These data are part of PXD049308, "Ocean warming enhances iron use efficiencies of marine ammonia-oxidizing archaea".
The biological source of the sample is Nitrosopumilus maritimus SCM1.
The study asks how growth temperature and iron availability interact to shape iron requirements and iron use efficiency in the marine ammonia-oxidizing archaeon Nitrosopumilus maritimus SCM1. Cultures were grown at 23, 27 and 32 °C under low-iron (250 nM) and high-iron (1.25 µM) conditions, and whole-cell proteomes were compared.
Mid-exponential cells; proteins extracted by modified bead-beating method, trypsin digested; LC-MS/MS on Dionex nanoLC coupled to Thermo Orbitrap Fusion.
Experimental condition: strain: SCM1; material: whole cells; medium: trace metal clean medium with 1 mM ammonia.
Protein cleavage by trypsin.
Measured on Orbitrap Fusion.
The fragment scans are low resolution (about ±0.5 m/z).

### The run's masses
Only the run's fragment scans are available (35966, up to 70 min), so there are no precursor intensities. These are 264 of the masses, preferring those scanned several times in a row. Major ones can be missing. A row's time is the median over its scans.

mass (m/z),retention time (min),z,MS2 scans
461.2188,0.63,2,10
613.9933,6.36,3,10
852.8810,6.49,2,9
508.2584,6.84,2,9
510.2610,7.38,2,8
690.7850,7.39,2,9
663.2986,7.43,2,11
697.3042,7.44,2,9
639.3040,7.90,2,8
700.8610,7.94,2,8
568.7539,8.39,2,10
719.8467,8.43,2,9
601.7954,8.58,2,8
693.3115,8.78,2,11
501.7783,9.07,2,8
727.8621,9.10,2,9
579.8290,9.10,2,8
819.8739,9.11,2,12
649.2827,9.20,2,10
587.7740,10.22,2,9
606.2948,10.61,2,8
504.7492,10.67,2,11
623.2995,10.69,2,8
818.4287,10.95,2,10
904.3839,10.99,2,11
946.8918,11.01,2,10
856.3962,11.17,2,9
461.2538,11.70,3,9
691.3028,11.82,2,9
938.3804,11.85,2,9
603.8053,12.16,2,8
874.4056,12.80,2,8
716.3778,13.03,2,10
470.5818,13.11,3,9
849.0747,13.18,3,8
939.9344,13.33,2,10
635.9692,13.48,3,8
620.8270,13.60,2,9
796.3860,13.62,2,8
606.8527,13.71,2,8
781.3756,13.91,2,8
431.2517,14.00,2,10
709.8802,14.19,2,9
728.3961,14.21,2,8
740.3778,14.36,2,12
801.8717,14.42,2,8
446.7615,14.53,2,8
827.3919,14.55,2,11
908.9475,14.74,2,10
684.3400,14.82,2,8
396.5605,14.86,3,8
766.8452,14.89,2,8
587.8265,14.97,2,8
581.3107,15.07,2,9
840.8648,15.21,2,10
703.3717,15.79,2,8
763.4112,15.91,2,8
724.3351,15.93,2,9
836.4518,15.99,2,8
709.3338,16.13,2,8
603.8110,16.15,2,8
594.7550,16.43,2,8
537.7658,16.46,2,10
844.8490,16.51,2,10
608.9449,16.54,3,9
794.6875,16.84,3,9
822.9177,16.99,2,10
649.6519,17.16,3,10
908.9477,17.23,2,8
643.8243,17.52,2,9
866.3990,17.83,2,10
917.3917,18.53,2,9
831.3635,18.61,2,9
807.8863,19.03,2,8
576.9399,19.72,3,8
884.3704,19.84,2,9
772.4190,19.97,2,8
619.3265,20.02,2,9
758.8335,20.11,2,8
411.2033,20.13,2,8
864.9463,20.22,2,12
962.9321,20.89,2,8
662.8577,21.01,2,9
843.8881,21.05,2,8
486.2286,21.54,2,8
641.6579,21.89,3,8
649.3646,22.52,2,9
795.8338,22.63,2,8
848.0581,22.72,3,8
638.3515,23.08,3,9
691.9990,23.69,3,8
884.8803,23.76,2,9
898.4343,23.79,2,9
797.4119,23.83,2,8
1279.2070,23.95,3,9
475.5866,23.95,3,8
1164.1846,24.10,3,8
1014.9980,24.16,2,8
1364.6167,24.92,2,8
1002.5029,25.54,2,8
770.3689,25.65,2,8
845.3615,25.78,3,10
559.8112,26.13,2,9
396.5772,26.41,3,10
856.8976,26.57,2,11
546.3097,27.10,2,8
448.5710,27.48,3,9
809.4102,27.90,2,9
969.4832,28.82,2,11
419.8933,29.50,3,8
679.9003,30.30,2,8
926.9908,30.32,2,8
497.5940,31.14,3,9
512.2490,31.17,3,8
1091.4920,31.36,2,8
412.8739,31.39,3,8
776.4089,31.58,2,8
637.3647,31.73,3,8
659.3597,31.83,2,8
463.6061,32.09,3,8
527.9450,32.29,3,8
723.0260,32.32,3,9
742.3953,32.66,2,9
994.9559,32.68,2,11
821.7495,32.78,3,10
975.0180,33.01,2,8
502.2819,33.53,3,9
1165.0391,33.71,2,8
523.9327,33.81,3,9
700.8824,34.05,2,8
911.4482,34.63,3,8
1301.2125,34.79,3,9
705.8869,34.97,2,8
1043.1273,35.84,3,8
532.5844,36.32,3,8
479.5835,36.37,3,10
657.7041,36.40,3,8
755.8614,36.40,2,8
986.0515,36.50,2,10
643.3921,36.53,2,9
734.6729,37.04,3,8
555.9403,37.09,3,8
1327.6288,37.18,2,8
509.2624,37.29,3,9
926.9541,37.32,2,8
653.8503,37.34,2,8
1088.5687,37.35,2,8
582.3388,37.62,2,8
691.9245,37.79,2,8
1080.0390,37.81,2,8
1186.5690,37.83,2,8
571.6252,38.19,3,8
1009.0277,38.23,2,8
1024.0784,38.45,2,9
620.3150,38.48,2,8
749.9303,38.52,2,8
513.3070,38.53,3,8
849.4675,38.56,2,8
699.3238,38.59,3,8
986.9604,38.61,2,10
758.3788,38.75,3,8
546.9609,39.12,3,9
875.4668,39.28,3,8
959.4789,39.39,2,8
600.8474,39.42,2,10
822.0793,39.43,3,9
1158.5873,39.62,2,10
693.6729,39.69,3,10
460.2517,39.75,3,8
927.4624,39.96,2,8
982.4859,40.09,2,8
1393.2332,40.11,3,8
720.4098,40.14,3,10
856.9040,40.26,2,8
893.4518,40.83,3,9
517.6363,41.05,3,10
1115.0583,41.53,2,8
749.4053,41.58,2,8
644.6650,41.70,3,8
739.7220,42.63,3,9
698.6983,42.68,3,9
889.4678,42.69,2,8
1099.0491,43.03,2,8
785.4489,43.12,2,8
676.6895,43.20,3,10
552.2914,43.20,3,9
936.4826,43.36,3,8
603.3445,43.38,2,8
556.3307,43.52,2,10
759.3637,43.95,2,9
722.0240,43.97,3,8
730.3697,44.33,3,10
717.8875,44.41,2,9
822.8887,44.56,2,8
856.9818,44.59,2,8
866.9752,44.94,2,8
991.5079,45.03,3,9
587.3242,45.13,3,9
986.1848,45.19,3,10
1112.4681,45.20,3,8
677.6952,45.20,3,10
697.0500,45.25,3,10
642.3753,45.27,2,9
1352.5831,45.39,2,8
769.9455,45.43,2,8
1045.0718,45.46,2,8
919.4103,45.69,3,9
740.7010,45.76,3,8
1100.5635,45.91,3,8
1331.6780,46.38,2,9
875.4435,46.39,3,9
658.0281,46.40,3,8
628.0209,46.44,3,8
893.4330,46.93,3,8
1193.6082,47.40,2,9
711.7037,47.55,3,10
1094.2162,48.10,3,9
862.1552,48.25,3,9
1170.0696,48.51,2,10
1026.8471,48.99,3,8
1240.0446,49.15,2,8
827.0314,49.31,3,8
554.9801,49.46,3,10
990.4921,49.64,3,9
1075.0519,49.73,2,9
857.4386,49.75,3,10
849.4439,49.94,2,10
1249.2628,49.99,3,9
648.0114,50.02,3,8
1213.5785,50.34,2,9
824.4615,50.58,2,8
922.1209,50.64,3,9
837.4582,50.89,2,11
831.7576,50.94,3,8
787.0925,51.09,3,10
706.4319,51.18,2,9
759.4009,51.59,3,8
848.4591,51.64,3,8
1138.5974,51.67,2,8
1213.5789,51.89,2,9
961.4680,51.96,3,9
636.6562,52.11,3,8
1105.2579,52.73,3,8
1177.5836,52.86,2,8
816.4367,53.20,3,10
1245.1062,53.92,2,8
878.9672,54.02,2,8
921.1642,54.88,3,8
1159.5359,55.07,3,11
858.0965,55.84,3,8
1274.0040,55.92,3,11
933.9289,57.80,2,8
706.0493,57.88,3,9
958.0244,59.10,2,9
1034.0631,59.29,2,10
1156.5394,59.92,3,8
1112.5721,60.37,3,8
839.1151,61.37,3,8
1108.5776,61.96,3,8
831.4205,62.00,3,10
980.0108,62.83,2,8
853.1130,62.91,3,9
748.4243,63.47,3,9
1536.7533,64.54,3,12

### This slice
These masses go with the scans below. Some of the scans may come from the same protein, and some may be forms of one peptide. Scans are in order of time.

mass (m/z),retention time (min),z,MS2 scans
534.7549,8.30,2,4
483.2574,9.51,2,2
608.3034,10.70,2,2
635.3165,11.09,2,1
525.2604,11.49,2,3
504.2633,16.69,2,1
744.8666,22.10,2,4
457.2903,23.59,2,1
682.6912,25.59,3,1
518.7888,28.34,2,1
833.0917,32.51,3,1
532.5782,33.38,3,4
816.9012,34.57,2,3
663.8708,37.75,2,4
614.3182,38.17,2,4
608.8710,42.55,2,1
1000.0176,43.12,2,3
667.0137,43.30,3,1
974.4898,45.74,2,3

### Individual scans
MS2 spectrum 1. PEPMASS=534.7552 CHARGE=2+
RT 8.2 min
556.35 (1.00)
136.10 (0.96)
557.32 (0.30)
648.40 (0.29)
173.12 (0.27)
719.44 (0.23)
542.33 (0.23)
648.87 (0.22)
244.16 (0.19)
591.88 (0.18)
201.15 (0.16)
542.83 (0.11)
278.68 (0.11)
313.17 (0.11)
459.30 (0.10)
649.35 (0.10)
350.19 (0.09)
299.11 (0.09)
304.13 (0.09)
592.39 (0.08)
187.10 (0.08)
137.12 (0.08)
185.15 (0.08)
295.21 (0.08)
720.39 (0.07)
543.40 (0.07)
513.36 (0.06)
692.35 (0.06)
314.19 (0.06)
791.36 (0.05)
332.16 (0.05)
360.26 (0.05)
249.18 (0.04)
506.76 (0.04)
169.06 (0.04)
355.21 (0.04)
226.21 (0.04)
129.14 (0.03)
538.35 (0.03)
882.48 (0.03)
Assigned peaks: 244.16: y2 +PK, 459.30: y4 +SQ, 556.35: y5 +P, 278.68: y5++, 719.44: y6 +Y, 360.26: y6++, 882.48: y7 +Y, 187.10: b2 +EG, 350.19: b3 +Y, 513.36: b4 +Y, 129.14: y1-H2O, 226.21: y2-H2O, 355.21: y3-NH3, 538.35: y5-H2O, 169.06: b2-H2O, 332.16: b3-H2O, 136.10: immonium Y, 557.32: y5 13C, 720.39: y6 13C
Rank 1: EGYYPSQPK (confidence 0.99)
Source protein: Glutamine synthetase (Nmar_1771, A9A3W7)

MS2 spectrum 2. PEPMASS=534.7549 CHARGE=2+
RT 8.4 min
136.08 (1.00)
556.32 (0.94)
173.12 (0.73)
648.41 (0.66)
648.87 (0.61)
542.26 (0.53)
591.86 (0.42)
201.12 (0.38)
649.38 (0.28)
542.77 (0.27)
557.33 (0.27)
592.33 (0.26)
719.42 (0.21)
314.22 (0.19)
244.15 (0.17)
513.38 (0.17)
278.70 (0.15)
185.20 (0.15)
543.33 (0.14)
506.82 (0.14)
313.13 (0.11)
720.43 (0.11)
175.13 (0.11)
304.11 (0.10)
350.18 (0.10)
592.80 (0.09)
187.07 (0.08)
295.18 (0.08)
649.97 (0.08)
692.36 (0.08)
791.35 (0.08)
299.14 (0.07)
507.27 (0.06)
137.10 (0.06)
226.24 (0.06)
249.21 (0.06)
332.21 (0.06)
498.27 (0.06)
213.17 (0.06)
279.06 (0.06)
The same precursor as scan 1 and at about the same time. Recurring here: that scan's b2, b3, b4, y2, y5, y5++ and y6.
Assigned peaks: 244.15: y2 +PK, 556.32: y5 +PSQ, 278.70: y5++, 719.42: y6 +Y, 187.07: b2 +EG, 350.18: b3 +Y, 513.38: b4 +Y, 226.24: y2-H2O, 332.21: b3-H2O, 592.33: b5-H2O, 136.08: immonium Y, 557.33: y5 13C, 720.43: y6 13C
Rank 1: EGYYPSQPK (confidence 0.99)
Source protein: Glutamine synthetase (Nmar_1771, A9A3W7)

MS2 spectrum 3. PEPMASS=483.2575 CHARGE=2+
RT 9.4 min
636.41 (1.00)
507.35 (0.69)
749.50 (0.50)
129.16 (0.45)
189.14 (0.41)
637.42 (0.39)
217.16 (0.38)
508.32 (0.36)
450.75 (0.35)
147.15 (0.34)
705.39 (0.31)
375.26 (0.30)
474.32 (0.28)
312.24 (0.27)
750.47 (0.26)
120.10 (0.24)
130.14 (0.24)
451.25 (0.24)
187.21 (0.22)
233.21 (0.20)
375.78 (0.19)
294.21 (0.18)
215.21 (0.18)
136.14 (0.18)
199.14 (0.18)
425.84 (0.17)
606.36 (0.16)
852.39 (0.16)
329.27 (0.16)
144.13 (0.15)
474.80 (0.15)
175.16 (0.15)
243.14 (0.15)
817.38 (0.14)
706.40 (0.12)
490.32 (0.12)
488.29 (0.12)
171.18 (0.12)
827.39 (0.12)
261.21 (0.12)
Assigned peaks: 147.15: y1 +K, 507.35: y4 +GFR, 636.41: y5 +E, 749.50: y6 +L, 375.26: y6++, 425.84: y7++ +T, 217.16: b2 +DT, 129.16: y1-H2O, 490.32: y4-NH3, 199.14: b2-H2O, 312.24: b3-H2O, 189.14: a2, 488.29: a5, 474.32: prec-H2O++, 120.10: immonium F, 637.42: y5 13C, 750.47: y6 13C
Rank 1: DTLEGFRK (confidence 0.99)
Source protein: Glutamine synthetase (Nmar_1771, A9A3W7)

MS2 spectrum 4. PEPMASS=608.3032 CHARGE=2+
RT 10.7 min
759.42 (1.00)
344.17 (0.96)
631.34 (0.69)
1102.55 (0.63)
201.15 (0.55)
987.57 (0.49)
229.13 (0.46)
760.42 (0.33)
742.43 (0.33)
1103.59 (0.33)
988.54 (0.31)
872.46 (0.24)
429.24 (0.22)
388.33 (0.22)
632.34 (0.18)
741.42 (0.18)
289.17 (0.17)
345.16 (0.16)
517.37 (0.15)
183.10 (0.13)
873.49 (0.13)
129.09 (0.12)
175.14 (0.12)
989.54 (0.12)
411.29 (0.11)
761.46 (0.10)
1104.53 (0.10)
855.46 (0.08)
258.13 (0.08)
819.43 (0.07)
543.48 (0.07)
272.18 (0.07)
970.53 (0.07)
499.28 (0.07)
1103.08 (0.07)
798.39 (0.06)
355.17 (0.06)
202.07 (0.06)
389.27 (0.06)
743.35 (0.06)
Assigned peaks: 175.14: y1 +R, 289.17: y2 +N, 388.33: y3 +V, 517.37: y4 +E, 631.34: y5 +N, 759.42: y6 +Q, 872.46: y7 +I, 987.57: y8 +D, 1102.55: y9 +D, 229.13: b2 +ID, 344.17: b3 +D, 272.18: y2-NH3, 499.28: y4-H2O, 741.42: y6-H2O, 855.46: y7-NH3, 970.53: y8-NH3, 201.15: a2, 429.24: a4, 389.27: y3 13C, 632.34: y5 13C, 760.42: y6 13C, 873.49: y7 13C, 988.54: y8 13C
Rank 1: IDDIQNEVNR (confidence 0.99)
Source protein: GTPase (Nmar_0042, A9A533)

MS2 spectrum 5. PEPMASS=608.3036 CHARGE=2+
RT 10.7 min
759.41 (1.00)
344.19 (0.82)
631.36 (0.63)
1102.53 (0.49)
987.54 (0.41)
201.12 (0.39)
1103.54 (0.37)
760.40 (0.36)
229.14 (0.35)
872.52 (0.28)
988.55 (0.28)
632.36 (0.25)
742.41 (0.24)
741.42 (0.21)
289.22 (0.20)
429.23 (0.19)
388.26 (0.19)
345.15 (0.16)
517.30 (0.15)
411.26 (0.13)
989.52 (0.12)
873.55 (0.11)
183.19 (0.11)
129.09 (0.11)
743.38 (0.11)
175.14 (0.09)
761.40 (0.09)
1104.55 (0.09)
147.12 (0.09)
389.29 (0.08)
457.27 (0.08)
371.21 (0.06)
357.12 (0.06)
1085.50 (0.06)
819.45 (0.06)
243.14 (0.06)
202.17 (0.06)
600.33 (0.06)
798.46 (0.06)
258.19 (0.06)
The same precursor as scan 4 and at about the same time. Shared peaks include that scan's y2, y3, y4, y5, y6, y7, y8 and y9.
Assigned peaks: 175.14: y1 +R, 289.22: y2 +N, 388.26: y3 +V, 517.30: y4 +E, 631.36: y5 +N, 759.41: y6 +Q, 872.52: y7 +I, 987.54: y8 +D, 1102.53: y9 +D, 229.14: b2 +ID, 344.19: b3 +D, 457.27: b4 +I, 741.42: y6-H2O, 742.41: y6-NH3, 1085.50: y9-NH3, 201.12: a2, 429.23: a4, 632.36: y5 13C, 743.38: y6-NH3 13C, 760.40: y6 13C, 873.55: y7 13C, 988.55: y8 13C, 1103.54: y9 13C
Rank 1: IDDIQNEVNR (confidence 0.99)
Source protein: GTPase (Nmar_0042, A9A533)

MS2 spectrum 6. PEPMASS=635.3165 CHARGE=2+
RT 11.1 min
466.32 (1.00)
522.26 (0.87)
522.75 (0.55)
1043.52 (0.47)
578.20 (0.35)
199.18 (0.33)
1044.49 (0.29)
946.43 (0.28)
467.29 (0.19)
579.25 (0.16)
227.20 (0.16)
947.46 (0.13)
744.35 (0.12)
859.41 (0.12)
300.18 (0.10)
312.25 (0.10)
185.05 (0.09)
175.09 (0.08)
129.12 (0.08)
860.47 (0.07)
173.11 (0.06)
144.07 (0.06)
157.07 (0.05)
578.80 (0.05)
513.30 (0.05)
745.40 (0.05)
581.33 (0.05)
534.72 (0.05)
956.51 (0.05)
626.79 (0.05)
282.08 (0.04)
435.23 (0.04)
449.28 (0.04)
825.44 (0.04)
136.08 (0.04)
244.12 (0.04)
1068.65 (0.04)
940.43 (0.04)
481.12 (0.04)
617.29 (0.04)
Assigned peaks: 175.09: y1 +R, 312.25: y2 +H, 466.32: y4 +PG, 581.33: y5 +D, 744.35: y6 +Y, 859.41: y7 +D, 946.43: y8 +S, 1043.52: y9 +P, 522.26: y9++, 578.80: y10++ +L, 227.20: b2 +IL, 157.07: y1-H2O, 449.28: y4-NH3, 513.30: y9-H2O++, 940.43: b9-H2O, 199.18: a2, 136.08: immonium Y, 467.29: y4 13C, 745.40: y6 13C, 860.47: y7 13C, 947.46: y8 13C, 1044.49: y9 13C
Rank 1: ILPSDYDPGHR (confidence 0.99)
Source protein: Glutamine synthetase (Nmar_1771, A9A3W7)

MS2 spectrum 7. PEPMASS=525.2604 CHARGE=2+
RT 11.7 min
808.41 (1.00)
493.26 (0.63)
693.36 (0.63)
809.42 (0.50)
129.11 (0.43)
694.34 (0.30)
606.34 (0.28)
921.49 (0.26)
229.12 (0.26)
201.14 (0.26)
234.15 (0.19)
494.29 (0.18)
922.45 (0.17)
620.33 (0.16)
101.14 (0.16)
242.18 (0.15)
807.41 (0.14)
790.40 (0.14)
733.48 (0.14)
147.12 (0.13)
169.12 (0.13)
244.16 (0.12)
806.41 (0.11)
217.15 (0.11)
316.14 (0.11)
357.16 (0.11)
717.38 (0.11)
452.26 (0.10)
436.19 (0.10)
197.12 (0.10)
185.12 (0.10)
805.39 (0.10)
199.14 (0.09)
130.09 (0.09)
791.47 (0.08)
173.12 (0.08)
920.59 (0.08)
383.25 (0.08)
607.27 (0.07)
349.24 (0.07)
Assigned peaks: 147.12: y1 +K, 234.15: y2 +S, 349.24: y3 +D, 436.19: y4 +S, 493.26: y5 +G, 606.34: y6 +L, 693.36: y7 +S, 808.41: y8 +D, 921.49: y9 +L, 129.11: b2 +GA, 242.18: b3 +L, 357.16: b4 +D, 217.15: y2-NH3, 790.40: y8-H2O, 101.14: a2, 494.29: y5 13C, 607.27: y6 13C, 694.34: y7 13C, 791.47: y8-H2O 13C, 809.42: y8 13C, 922.45: y9 13C
Rank 1: GALDSLGSDSK (confidence 0.99)
Source protein: Glutamine synthetase (Nmar_1771, A9A3W7)

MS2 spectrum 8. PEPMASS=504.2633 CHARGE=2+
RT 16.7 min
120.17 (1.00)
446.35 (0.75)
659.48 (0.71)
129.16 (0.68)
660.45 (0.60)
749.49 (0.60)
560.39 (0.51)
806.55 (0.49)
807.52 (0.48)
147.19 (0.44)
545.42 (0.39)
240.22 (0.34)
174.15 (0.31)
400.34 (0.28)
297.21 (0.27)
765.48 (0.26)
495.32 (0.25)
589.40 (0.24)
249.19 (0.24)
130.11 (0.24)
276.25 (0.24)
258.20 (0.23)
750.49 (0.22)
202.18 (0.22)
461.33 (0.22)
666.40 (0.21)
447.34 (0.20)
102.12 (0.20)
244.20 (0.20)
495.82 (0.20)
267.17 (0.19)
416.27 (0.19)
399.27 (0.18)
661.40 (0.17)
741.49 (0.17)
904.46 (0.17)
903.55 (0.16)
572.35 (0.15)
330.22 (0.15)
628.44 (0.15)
Assigned peaks: 147.19: y1 +K, 276.25: y2 +E, 446.35: y4 +GL, 560.39: y5 +N, 659.48: y6 +V, 330.22: y6++, 806.55: y7 +F, 202.18: b2 +NS, 129.16: y1-H2O, 258.20: y2-H2O, 174.15: a2, 495.32: prec-H2O++, 120.17: immonium F
Rank 1: NSFVNGLEK (confidence 0.99)
Source protein: Glutamine synthetase (Nmar_1771, A9A3W7)

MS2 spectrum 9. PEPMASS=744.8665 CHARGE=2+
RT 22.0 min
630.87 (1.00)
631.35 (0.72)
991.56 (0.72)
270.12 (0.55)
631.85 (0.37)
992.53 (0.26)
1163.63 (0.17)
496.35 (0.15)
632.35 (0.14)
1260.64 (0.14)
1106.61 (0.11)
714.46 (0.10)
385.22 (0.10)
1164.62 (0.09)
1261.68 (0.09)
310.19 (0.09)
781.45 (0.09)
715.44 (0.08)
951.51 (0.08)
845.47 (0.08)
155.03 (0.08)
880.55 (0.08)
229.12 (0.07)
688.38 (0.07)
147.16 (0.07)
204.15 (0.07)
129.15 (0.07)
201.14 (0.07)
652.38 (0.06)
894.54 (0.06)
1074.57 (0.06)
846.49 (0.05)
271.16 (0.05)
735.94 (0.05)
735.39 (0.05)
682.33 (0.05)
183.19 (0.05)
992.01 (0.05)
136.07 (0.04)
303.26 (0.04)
Assigned peaks: 147.16: y1 +K, 310.19: y2 +Y, 652.38: y5 +ENV, 781.45: y6 +E, 894.54: y7 +I, 991.56: y8 +P, 496.35: y8++, 1106.61: y9 +D, 1163.63: y10 +G, 1260.64: y11 +P, 630.87: y11++, 688.38: y12++ +D, 229.12: b2 +ID, 129.15: y1-H2O, 201.14: a2, 735.94: prec-H2O++, 136.07: immonium Y, 1164.62: y10 13C, 1261.68: y11 13C
Rank 1: IDPGDPIEENVYK (confidence 0.99)
Source protein: Glutamine synthetase (Nmar_1771, A9A3W7)

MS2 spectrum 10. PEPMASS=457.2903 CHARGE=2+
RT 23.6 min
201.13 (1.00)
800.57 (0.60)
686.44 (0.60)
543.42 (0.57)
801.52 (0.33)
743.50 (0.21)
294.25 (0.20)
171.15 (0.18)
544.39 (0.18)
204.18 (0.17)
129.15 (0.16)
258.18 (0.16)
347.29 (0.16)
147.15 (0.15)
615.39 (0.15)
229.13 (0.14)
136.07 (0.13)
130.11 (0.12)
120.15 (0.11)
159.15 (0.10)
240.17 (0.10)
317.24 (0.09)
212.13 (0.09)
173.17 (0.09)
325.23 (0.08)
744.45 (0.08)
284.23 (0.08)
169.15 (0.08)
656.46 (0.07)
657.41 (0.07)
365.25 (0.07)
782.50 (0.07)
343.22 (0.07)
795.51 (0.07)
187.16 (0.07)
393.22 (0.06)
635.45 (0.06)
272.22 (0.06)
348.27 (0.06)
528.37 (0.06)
Assigned peaks: 147.15: y1 +K, 347.29: y3 +SL, 543.42: y5 +PV, 272.22: y5++, 656.46: y6 +L, 743.50: y7 +S, 800.57: y8 +G, 171.15: b2 +IG, 258.18: b3 +S, 129.15: y1-H2O, 782.50: y8-H2O, 240.17: b3-H2O, 343.22: a4, 544.39: y5 13C, 744.45: y7 13C, 801.52: y8 13C
Rank 1: IGSLPVSLK (confidence 0.99)
Source protein: Glutamine synthetase (Nmar_1771, A9A3W7)

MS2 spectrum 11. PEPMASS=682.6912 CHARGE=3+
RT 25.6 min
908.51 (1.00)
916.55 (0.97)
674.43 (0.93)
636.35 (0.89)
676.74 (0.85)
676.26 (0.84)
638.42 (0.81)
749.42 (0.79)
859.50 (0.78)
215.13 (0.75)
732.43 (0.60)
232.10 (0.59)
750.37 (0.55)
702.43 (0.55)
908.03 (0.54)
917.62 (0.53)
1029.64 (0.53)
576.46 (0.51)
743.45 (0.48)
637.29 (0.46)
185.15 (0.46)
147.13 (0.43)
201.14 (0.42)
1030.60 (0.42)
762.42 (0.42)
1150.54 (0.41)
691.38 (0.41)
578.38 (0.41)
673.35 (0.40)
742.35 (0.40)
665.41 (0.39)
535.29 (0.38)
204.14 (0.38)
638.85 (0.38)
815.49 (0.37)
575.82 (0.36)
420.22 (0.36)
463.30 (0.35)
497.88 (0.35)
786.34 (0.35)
Assigned peaks: 147.13: y1 +K, 702.43: y6, 815.49: y7 +I, 916.55: y8 +T, 1029.64: y9 +L, 743.45: y13++, 908.03: y16++ +SEI, 232.10: b2 +AC[Carbamidomethyl], 204.14: a2, 676.74: prec-H2O+++, 917.62: y8 13C, 1030.60: y9 13C
Rank 1: AC[Carbamidomethyl]SEITQNLLTINEPSKK (confidence 0.90)
Source protein: tRNA carboxymethyluridine synthase (Nmar_0579, A9A262)

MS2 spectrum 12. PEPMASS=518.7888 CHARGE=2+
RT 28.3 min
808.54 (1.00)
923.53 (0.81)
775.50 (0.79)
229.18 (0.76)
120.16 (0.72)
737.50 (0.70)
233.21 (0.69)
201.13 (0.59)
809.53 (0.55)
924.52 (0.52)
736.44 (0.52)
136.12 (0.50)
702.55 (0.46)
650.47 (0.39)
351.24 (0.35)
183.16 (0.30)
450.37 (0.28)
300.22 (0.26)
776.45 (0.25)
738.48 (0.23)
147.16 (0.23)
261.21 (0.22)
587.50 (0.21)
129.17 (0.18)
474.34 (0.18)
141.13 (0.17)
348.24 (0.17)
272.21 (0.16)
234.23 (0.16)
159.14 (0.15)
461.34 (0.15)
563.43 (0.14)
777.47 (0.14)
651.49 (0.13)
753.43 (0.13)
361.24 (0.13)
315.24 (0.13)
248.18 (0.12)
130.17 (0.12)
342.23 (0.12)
Assigned peaks: 147.16: y1 +K, 351.24: y3 +GF, 450.37: y4 +V, 563.43: y5 +I, 650.47: y6 +S, 737.50: y7 +S, 808.54: y8 +A, 923.53: y9 +D, 229.18: b2 +LD, 300.22: b3 +A, 474.34: b5 +SS, 587.50: b6 +I, 129.17: y1-H2O, 201.13: a2, 272.21: a3, 120.16: immonium F, 651.49: y6 13C, 738.48: y7 13C, 809.53: y8 13C, 924.52: y9 13C
Rank 1: LDASSIVGFK (confidence 0.99)
Source protein: Glutamine synthetase (Nmar_1771, A9A3W7)

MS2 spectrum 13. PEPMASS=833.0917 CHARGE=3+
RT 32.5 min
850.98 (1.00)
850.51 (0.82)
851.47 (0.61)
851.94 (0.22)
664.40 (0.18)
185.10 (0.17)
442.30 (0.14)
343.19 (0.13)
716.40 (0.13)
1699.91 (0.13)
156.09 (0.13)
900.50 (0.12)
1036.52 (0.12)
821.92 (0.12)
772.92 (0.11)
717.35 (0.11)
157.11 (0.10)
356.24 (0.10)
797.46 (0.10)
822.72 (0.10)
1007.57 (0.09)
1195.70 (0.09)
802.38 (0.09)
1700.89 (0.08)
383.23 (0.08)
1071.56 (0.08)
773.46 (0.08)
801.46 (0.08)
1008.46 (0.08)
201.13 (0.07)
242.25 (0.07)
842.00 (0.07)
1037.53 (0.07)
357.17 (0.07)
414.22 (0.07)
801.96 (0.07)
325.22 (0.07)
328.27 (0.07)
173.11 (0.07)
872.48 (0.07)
Assigned peaks: 850.98: y16++, 185.10: b2 +LA, 242.25: b5++ +QVA, 797.46: b8 +LSN, 842.00: y16-H2O++, 1071.56: b22-H2O++
Rank 1: LAQVALSNGGSDLVGTAFSEEIYR (confidence 0.60); or something unlisted (confidence 0.40)
Source protein: Radical SAM domain protein (Nmar_0742, A9A4E9), if the peptide is right

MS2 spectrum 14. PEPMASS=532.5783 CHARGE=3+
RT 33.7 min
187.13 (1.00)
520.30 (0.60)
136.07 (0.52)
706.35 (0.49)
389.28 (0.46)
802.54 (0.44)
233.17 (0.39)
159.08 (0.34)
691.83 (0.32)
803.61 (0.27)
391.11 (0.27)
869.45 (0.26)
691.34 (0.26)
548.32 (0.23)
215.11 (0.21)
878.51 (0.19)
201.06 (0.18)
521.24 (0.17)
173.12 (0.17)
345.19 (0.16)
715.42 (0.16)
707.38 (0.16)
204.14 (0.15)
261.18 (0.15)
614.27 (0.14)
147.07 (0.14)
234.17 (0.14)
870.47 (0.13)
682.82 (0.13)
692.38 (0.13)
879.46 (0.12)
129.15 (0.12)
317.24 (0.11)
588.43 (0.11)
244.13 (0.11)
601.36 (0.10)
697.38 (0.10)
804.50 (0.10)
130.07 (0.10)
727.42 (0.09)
Assigned peaks: 147.07: y1 +K, 317.24: y3 +GI, 159.08: y3++, 601.36: y5 +HF, 715.42: y6 +N, 878.51: y7 +Y, 691.34: y11++, 215.11: b2 +DV, 129.15: y1-H2O, 187.13: a2, 136.07: immonium Y, 879.46: y7 13C
Rank 1: DVC[Carbamidomethyl]DDLYNHFGIK (confidence 0.99)
Source protein: Glutamine synthetase (Nmar_1771, A9A3W7)

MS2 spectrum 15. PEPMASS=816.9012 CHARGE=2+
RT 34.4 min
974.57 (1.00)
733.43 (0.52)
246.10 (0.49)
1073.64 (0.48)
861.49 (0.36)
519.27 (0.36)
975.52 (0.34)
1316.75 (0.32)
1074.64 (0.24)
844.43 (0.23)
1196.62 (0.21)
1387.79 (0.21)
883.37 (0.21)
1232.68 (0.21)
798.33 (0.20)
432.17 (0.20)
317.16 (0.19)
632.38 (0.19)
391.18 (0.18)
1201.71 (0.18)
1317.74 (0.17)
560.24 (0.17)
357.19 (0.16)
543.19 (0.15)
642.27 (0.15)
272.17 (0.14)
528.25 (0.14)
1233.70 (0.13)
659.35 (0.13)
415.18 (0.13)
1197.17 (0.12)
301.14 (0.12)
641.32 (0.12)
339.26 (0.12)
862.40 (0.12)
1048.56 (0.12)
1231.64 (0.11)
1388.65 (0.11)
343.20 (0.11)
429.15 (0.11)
Assigned peaks: 391.18: y3 +DEK, 519.27: y4 +Q, 632.38: y5 +I, 733.43: y6 +T, 861.49: y7 +Q, 974.57: y8 +L, 1073.64: y9 +V, 1201.71: y10 +Q, 1316.75: y11 +D, 1387.79: y12 +A, 246.10: b2 +MN, 317.16: b3 +A, 432.17: b4 +D, 560.24: b5 +Q, 659.35: b6 +V, 844.43: y7-NH3, 415.18: b4-NH3, 543.19: b5-NH3, 641.32: b6-H2O, 642.27: b6-NH3, 883.37: b8-NH3, 862.40: y7 13C, 975.52: y8 13C, 1074.64: y9 13C, 1317.74: y11 13C, 1388.65: y12 13C
Rank 1: MNADQVLQTIQDEK (confidence 0.99)
Source protein: Glutamine synthetase (Nmar_1771, A9A3W7)

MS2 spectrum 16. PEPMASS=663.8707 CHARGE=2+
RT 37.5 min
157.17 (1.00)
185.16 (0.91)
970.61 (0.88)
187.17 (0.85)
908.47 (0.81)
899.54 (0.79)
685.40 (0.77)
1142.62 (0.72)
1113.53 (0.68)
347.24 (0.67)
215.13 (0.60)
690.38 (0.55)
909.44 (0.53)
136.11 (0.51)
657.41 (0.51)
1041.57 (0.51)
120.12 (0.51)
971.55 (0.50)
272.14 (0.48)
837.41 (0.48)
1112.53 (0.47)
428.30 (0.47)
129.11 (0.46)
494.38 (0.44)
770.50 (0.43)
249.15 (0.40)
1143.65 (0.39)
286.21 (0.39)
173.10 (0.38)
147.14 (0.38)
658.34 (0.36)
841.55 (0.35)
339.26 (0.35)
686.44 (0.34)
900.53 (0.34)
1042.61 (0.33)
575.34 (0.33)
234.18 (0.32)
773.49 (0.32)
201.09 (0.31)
Assigned peaks: 147.14: y1 +K, 234.18: y2 +S, 347.24: y3 +L, 657.41: y5 +FY, 770.50: y6 +I, 899.54: y7 +E, 970.61: y8 +A, 1041.57: y9 +A, 1142.62: y10 +T, 185.16: b2 +AL, 286.21: b3 +T, 428.30: b5 +AA, 129.11: y1-H2O, 339.26: b4-H2O, 157.17: a2, 120.12: immonium F, 136.11: immonium Y, 900.53: y7 13C, 971.55: y8 13C, 1042.61: y9 13C, 1143.65: y10 13C
Rank 1: ALTAAEIFYLSK (confidence 0.99)
Source protein: Radical SAM domain protein (Nmar_0742, A9A4E9)

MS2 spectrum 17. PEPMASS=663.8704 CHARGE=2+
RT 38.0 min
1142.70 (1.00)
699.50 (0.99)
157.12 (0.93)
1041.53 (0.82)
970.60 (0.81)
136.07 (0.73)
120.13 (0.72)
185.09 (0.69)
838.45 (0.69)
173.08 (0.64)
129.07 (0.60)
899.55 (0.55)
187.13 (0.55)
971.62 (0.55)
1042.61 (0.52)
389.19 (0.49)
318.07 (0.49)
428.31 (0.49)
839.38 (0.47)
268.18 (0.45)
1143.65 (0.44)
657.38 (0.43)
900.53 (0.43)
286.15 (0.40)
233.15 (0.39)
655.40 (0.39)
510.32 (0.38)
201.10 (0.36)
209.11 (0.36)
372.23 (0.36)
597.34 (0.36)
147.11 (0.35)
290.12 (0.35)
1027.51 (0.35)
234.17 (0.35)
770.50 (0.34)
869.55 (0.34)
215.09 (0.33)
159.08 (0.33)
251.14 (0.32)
Same precursor as scan 16. Shared peaks include that scan's b5, y1, y5, y6, y7, y8, y9 and y10.
Assigned peaks: 147.11: y1 +K, 510.32: y4 +YLS, 657.38: y5 +F, 770.50: y6 +I, 899.55: y7 +E, 970.60: y8 +A, 1041.53: y9 +A, 1142.70: y10 +T, 185.09: b2 +AL, 286.15: b3 +T, 428.31: b5 +AA, 268.18: b3-H2O, 157.12: a2, 120.13: immonium F, 136.07: immonium Y, 971.62: y8 13C, 1042.61: y9 13C, 1143.65: y10 13C
Rank 1: ALTAAEIFYLSK (confidence 0.99)
Source protein: Radical SAM domain protein (Nmar_0742, A9A4E9)

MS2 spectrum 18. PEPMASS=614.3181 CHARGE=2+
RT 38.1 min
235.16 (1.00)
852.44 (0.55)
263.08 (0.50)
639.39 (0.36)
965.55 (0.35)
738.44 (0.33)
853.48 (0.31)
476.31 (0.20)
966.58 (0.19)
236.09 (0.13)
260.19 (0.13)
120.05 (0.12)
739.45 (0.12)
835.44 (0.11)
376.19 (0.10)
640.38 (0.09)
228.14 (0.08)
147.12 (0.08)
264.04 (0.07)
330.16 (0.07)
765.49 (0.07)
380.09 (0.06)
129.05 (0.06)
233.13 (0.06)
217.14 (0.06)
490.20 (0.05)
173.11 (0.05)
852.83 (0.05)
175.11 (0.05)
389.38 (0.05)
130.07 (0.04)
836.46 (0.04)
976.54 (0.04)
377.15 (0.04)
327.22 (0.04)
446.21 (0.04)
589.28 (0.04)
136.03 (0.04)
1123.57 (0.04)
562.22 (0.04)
Assigned peaks: 147.12: y1 +K, 260.19: y2 +L, 389.38: y3 +E, 476.31: y4 +S, 639.39: y5 +Y, 738.44: y6 +V, 852.44: y7 +N, 965.55: y8 +L, 263.08: b2 +DF, 376.19: b3 +L, 490.20: b4 +N, 589.28: b5 +V, 129.05: y1-H2O, 835.44: y7-NH3, 235.16: a2, 120.05: immonium F, 136.03: immonium Y, 640.38: y5 13C, 739.45: y6 13C, 836.46: y7-NH3 13C, 966.58: y8 13C
Rank 1: DFLNVYSELK (confidence 0.99)
Source protein: Glutamine synthetase (Nmar_1771, A9A3W7)

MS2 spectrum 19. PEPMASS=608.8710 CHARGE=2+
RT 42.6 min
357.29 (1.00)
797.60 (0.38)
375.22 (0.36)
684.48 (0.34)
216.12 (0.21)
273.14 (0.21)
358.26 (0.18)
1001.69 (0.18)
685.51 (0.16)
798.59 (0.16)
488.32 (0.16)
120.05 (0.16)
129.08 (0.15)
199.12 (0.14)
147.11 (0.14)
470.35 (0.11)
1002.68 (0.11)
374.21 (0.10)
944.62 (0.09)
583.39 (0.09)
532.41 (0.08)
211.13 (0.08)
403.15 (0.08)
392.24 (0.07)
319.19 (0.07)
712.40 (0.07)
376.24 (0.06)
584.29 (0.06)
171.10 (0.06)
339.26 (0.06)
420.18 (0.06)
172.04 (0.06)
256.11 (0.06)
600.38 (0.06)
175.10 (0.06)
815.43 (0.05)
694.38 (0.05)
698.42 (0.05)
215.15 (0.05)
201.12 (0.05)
Assigned peaks: 147.11: y1 +K, 357.29: y3 +PL, 470.35: y4 +I, 583.39: y5 +L, 684.48: y6 +T, 797.60: y7 +I, 944.62: y8 +F, 1001.69: y9 +G, 216.12: b2 +TN, 273.14: b3 +G, 420.18: b4 +F, 129.08: y1-H2O, 339.26: y3-H2O, 199.12: b2-NH3, 256.11: b3-NH3, 403.15: b4-NH3, 392.24: a4, 120.05: immonium F, 358.26: y3 13C, 685.51: y6 13C, 798.59: y7 13C, 1002.68: y9 13C
Rank 1: TNGFITLIPLK (confidence 0.99)
Source protein: Radical SAM domain protein (Nmar_0742, A9A4E9)

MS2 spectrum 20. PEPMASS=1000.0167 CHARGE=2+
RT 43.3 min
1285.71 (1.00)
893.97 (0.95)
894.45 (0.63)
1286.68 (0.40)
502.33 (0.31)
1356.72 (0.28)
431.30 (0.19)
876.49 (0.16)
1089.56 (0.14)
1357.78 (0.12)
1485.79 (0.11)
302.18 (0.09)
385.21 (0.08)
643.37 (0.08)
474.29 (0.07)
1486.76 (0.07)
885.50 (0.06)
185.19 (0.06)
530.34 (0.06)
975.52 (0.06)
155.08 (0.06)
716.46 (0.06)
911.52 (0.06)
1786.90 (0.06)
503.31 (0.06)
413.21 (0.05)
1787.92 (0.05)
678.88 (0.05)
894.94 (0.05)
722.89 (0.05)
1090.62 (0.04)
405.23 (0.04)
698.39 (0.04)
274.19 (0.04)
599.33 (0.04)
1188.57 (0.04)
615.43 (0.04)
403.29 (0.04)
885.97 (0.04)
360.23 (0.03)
Assigned peaks: 360.23: y3 +ANR, 530.34: y5 +GL, 716.46: y6 +W, 876.49: y7 +C[Carbamidomethyl], 975.52: y8 +V, 1089.56: y9 +N, 1188.57: y10 +V, 1285.71: y11 +P, 1356.72: y12 +A, 678.88: y12++, 1485.79: y13 +E, 1786.90: y16 +PGF, 893.97: y16++, 643.37: b6, 698.39: y6-H2O, 185.19: a2, 615.43: a6, 1090.62: y9 13C, 1286.68: y11 13C, 1357.78: y12 13C, 1486.76: y13 13C, 1787.92: y16 13C
Rank 1: LVPGFEAPVNVC[Carbamidomethyl]WGLANR (confidence 0.99)
Source protein: Glutamine synthetase (Nmar_1771, A9A3W7)

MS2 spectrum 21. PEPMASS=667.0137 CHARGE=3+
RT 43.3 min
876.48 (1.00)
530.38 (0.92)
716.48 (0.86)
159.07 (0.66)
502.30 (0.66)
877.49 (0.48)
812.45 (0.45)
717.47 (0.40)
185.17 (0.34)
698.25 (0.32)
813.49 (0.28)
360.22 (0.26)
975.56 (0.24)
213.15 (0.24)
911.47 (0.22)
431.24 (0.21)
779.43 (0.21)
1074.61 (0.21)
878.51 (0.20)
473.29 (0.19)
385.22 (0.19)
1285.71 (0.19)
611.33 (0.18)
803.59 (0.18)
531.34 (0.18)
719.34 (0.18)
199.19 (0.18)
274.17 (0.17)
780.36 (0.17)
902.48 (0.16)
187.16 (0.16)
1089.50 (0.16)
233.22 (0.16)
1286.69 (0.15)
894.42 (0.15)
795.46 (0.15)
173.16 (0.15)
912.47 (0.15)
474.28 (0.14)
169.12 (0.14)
The same neutral mass as scan 20, at another charge and at about the same time. Shared peaks include scan 20's y3, y5, y6, y7, y8, y9, y11 and y16++.
Assigned peaks: 360.22: y3 +ANR, 473.29: y4 +L, 530.38: y5 +G, 716.48: y6 +W, 876.48: y7 +C[Carbamidomethyl], 975.56: y8 +V, 1089.50: y9 +N, 1285.71: y11 +PV, 894.42: y16++, 213.15: b2 +LV, 185.17: a2, 159.07: immonium W, 531.34: y5 13C, 717.47: y6 13C, 877.49: y7 13C, 1286.69: y11 13C
Rank 1: LVPGFEAPVNVC[Carbamidomethyl]WGLANR (confidence 0.99)
Source protein: Glutamine synthetase (Nmar_1771, A9A3W7)

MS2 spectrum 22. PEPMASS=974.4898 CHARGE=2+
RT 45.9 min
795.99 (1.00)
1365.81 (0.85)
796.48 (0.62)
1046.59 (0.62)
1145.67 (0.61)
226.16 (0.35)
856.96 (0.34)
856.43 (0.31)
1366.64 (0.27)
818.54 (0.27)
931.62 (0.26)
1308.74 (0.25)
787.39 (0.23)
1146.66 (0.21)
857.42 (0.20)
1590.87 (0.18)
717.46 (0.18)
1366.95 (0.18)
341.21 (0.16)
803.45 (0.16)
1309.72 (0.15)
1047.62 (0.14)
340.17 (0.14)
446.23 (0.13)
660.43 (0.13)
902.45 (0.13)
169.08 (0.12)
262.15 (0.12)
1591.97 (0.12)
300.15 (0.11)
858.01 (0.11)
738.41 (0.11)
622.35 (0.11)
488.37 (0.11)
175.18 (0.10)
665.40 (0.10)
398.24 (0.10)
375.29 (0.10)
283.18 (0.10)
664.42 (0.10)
Assigned peaks: 175.18: y1 +R, 262.15: y2 +S, 375.29: y3 +L, 488.37: y4 +L, 717.46: y6 +ND, 818.54: y7 +T, 931.62: y8 +L, 1046.59: y9 +D, 1145.67: y10 +V, 1308.74: y11 +Y, 1365.81: y12 +G, 1590.87: y14 +PQ, 795.99: y14++, 803.45: b7, 902.45: b8 +V, 738.41: y13-H2O++, 340.17: b3-H2O, 341.21: b3-NH3, 622.35: b6-H2O, 1047.62: y9 13C, 1146.66: y10 13C, 1309.72: y11 13C, 1366.64: y12 13C, 1591.97: y14 13C
Rank 1: ELDPQGYVDLTNDLLSR (confidence 0.99)
Source protein: Uncharacterized protein (Nmar_0724, A9A4D1)

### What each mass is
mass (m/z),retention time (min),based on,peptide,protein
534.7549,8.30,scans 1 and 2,EGYYPSQPK,Glutamine synthetase (A9A3W7)
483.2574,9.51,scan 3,DTLEGFRK,Glutamine synthetase (A9A3W7)
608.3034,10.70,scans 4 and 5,IDDIQNEVNR,GTPase (A9A533)
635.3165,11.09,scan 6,ILPSDYDPGHR,Glutamine synthetase (A9A3W7)
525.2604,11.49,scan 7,GALDSLGSDSK,Glutamine synthetase (A9A3W7)
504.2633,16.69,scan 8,NSFVNGLEK,Glutamine synthetase (A9A3W7)
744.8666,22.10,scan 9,IDPGDPIEENVYK,Glutamine synthetase (A9A3W7)
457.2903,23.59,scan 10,IGSLPVSLK,Glutamine synthetase (A9A3W7)
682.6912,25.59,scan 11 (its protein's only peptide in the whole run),AC[Carbamidomethyl]SEITQNLLTINEPSKK,tRNA carboxymethyluridine synthase (A9A262) (rests on one peptide)
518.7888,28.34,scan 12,LDASSIVGFK,Glutamine synthetase (A9A3W7)
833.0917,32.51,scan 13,LAQVALSNGGSDLVGTAFSEEIYR (uncertain),"Radical SAM domain protein (A9A4E9), if the peptide is right"
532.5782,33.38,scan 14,DVC[Carbamidomethyl]DDLYNHFGIK,Glutamine synthetase (A9A3W7)
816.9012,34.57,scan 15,MNADQVLQTIQDEK,Glutamine synthetase (A9A3W7)
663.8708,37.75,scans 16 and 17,ALTAAEIFYLSK,Radical SAM domain protein (A9A4E9)
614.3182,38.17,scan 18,DFLNVYSELK,Glutamine synthetase (A9A3W7)
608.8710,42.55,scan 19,TNGFITLIPLK,Radical SAM domain protein (A9A4E9)
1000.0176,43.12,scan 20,LVPGFEAPVNVC[Carbamidomethyl]WGLANR,Glutamine synthetase (A9A3W7)
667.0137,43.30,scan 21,LVPGFEAPVNVC[Carbamidomethyl]WGLANR,Glutamine synthetase (A9A3W7)
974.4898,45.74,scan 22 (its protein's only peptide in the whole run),ELDPQGYVDLTNDLLSR,Uncharacterized protein (A9A4D1) (rests on one peptide)

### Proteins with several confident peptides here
- Scans 1, 2, 3, 6, 7, 8, 9, 10, 12, 14, 15, 18, 20 and 21: 12 peptides of Glutamine synthetase (Nmar_1771, A9A3W7). These scans cover residues 1-14, 42-60, 78-88, 185-214, 333-350, 399-411, 422-441 and 450-459 of its 481 residues.
- Scans 16, 17 and 19: 2 peptides of Radical SAM domain protein (Nmar_0742, A9A4E9). These scans cover residues 142-153 and 243-253 of its 365 residues. Scan 13 may belong here too.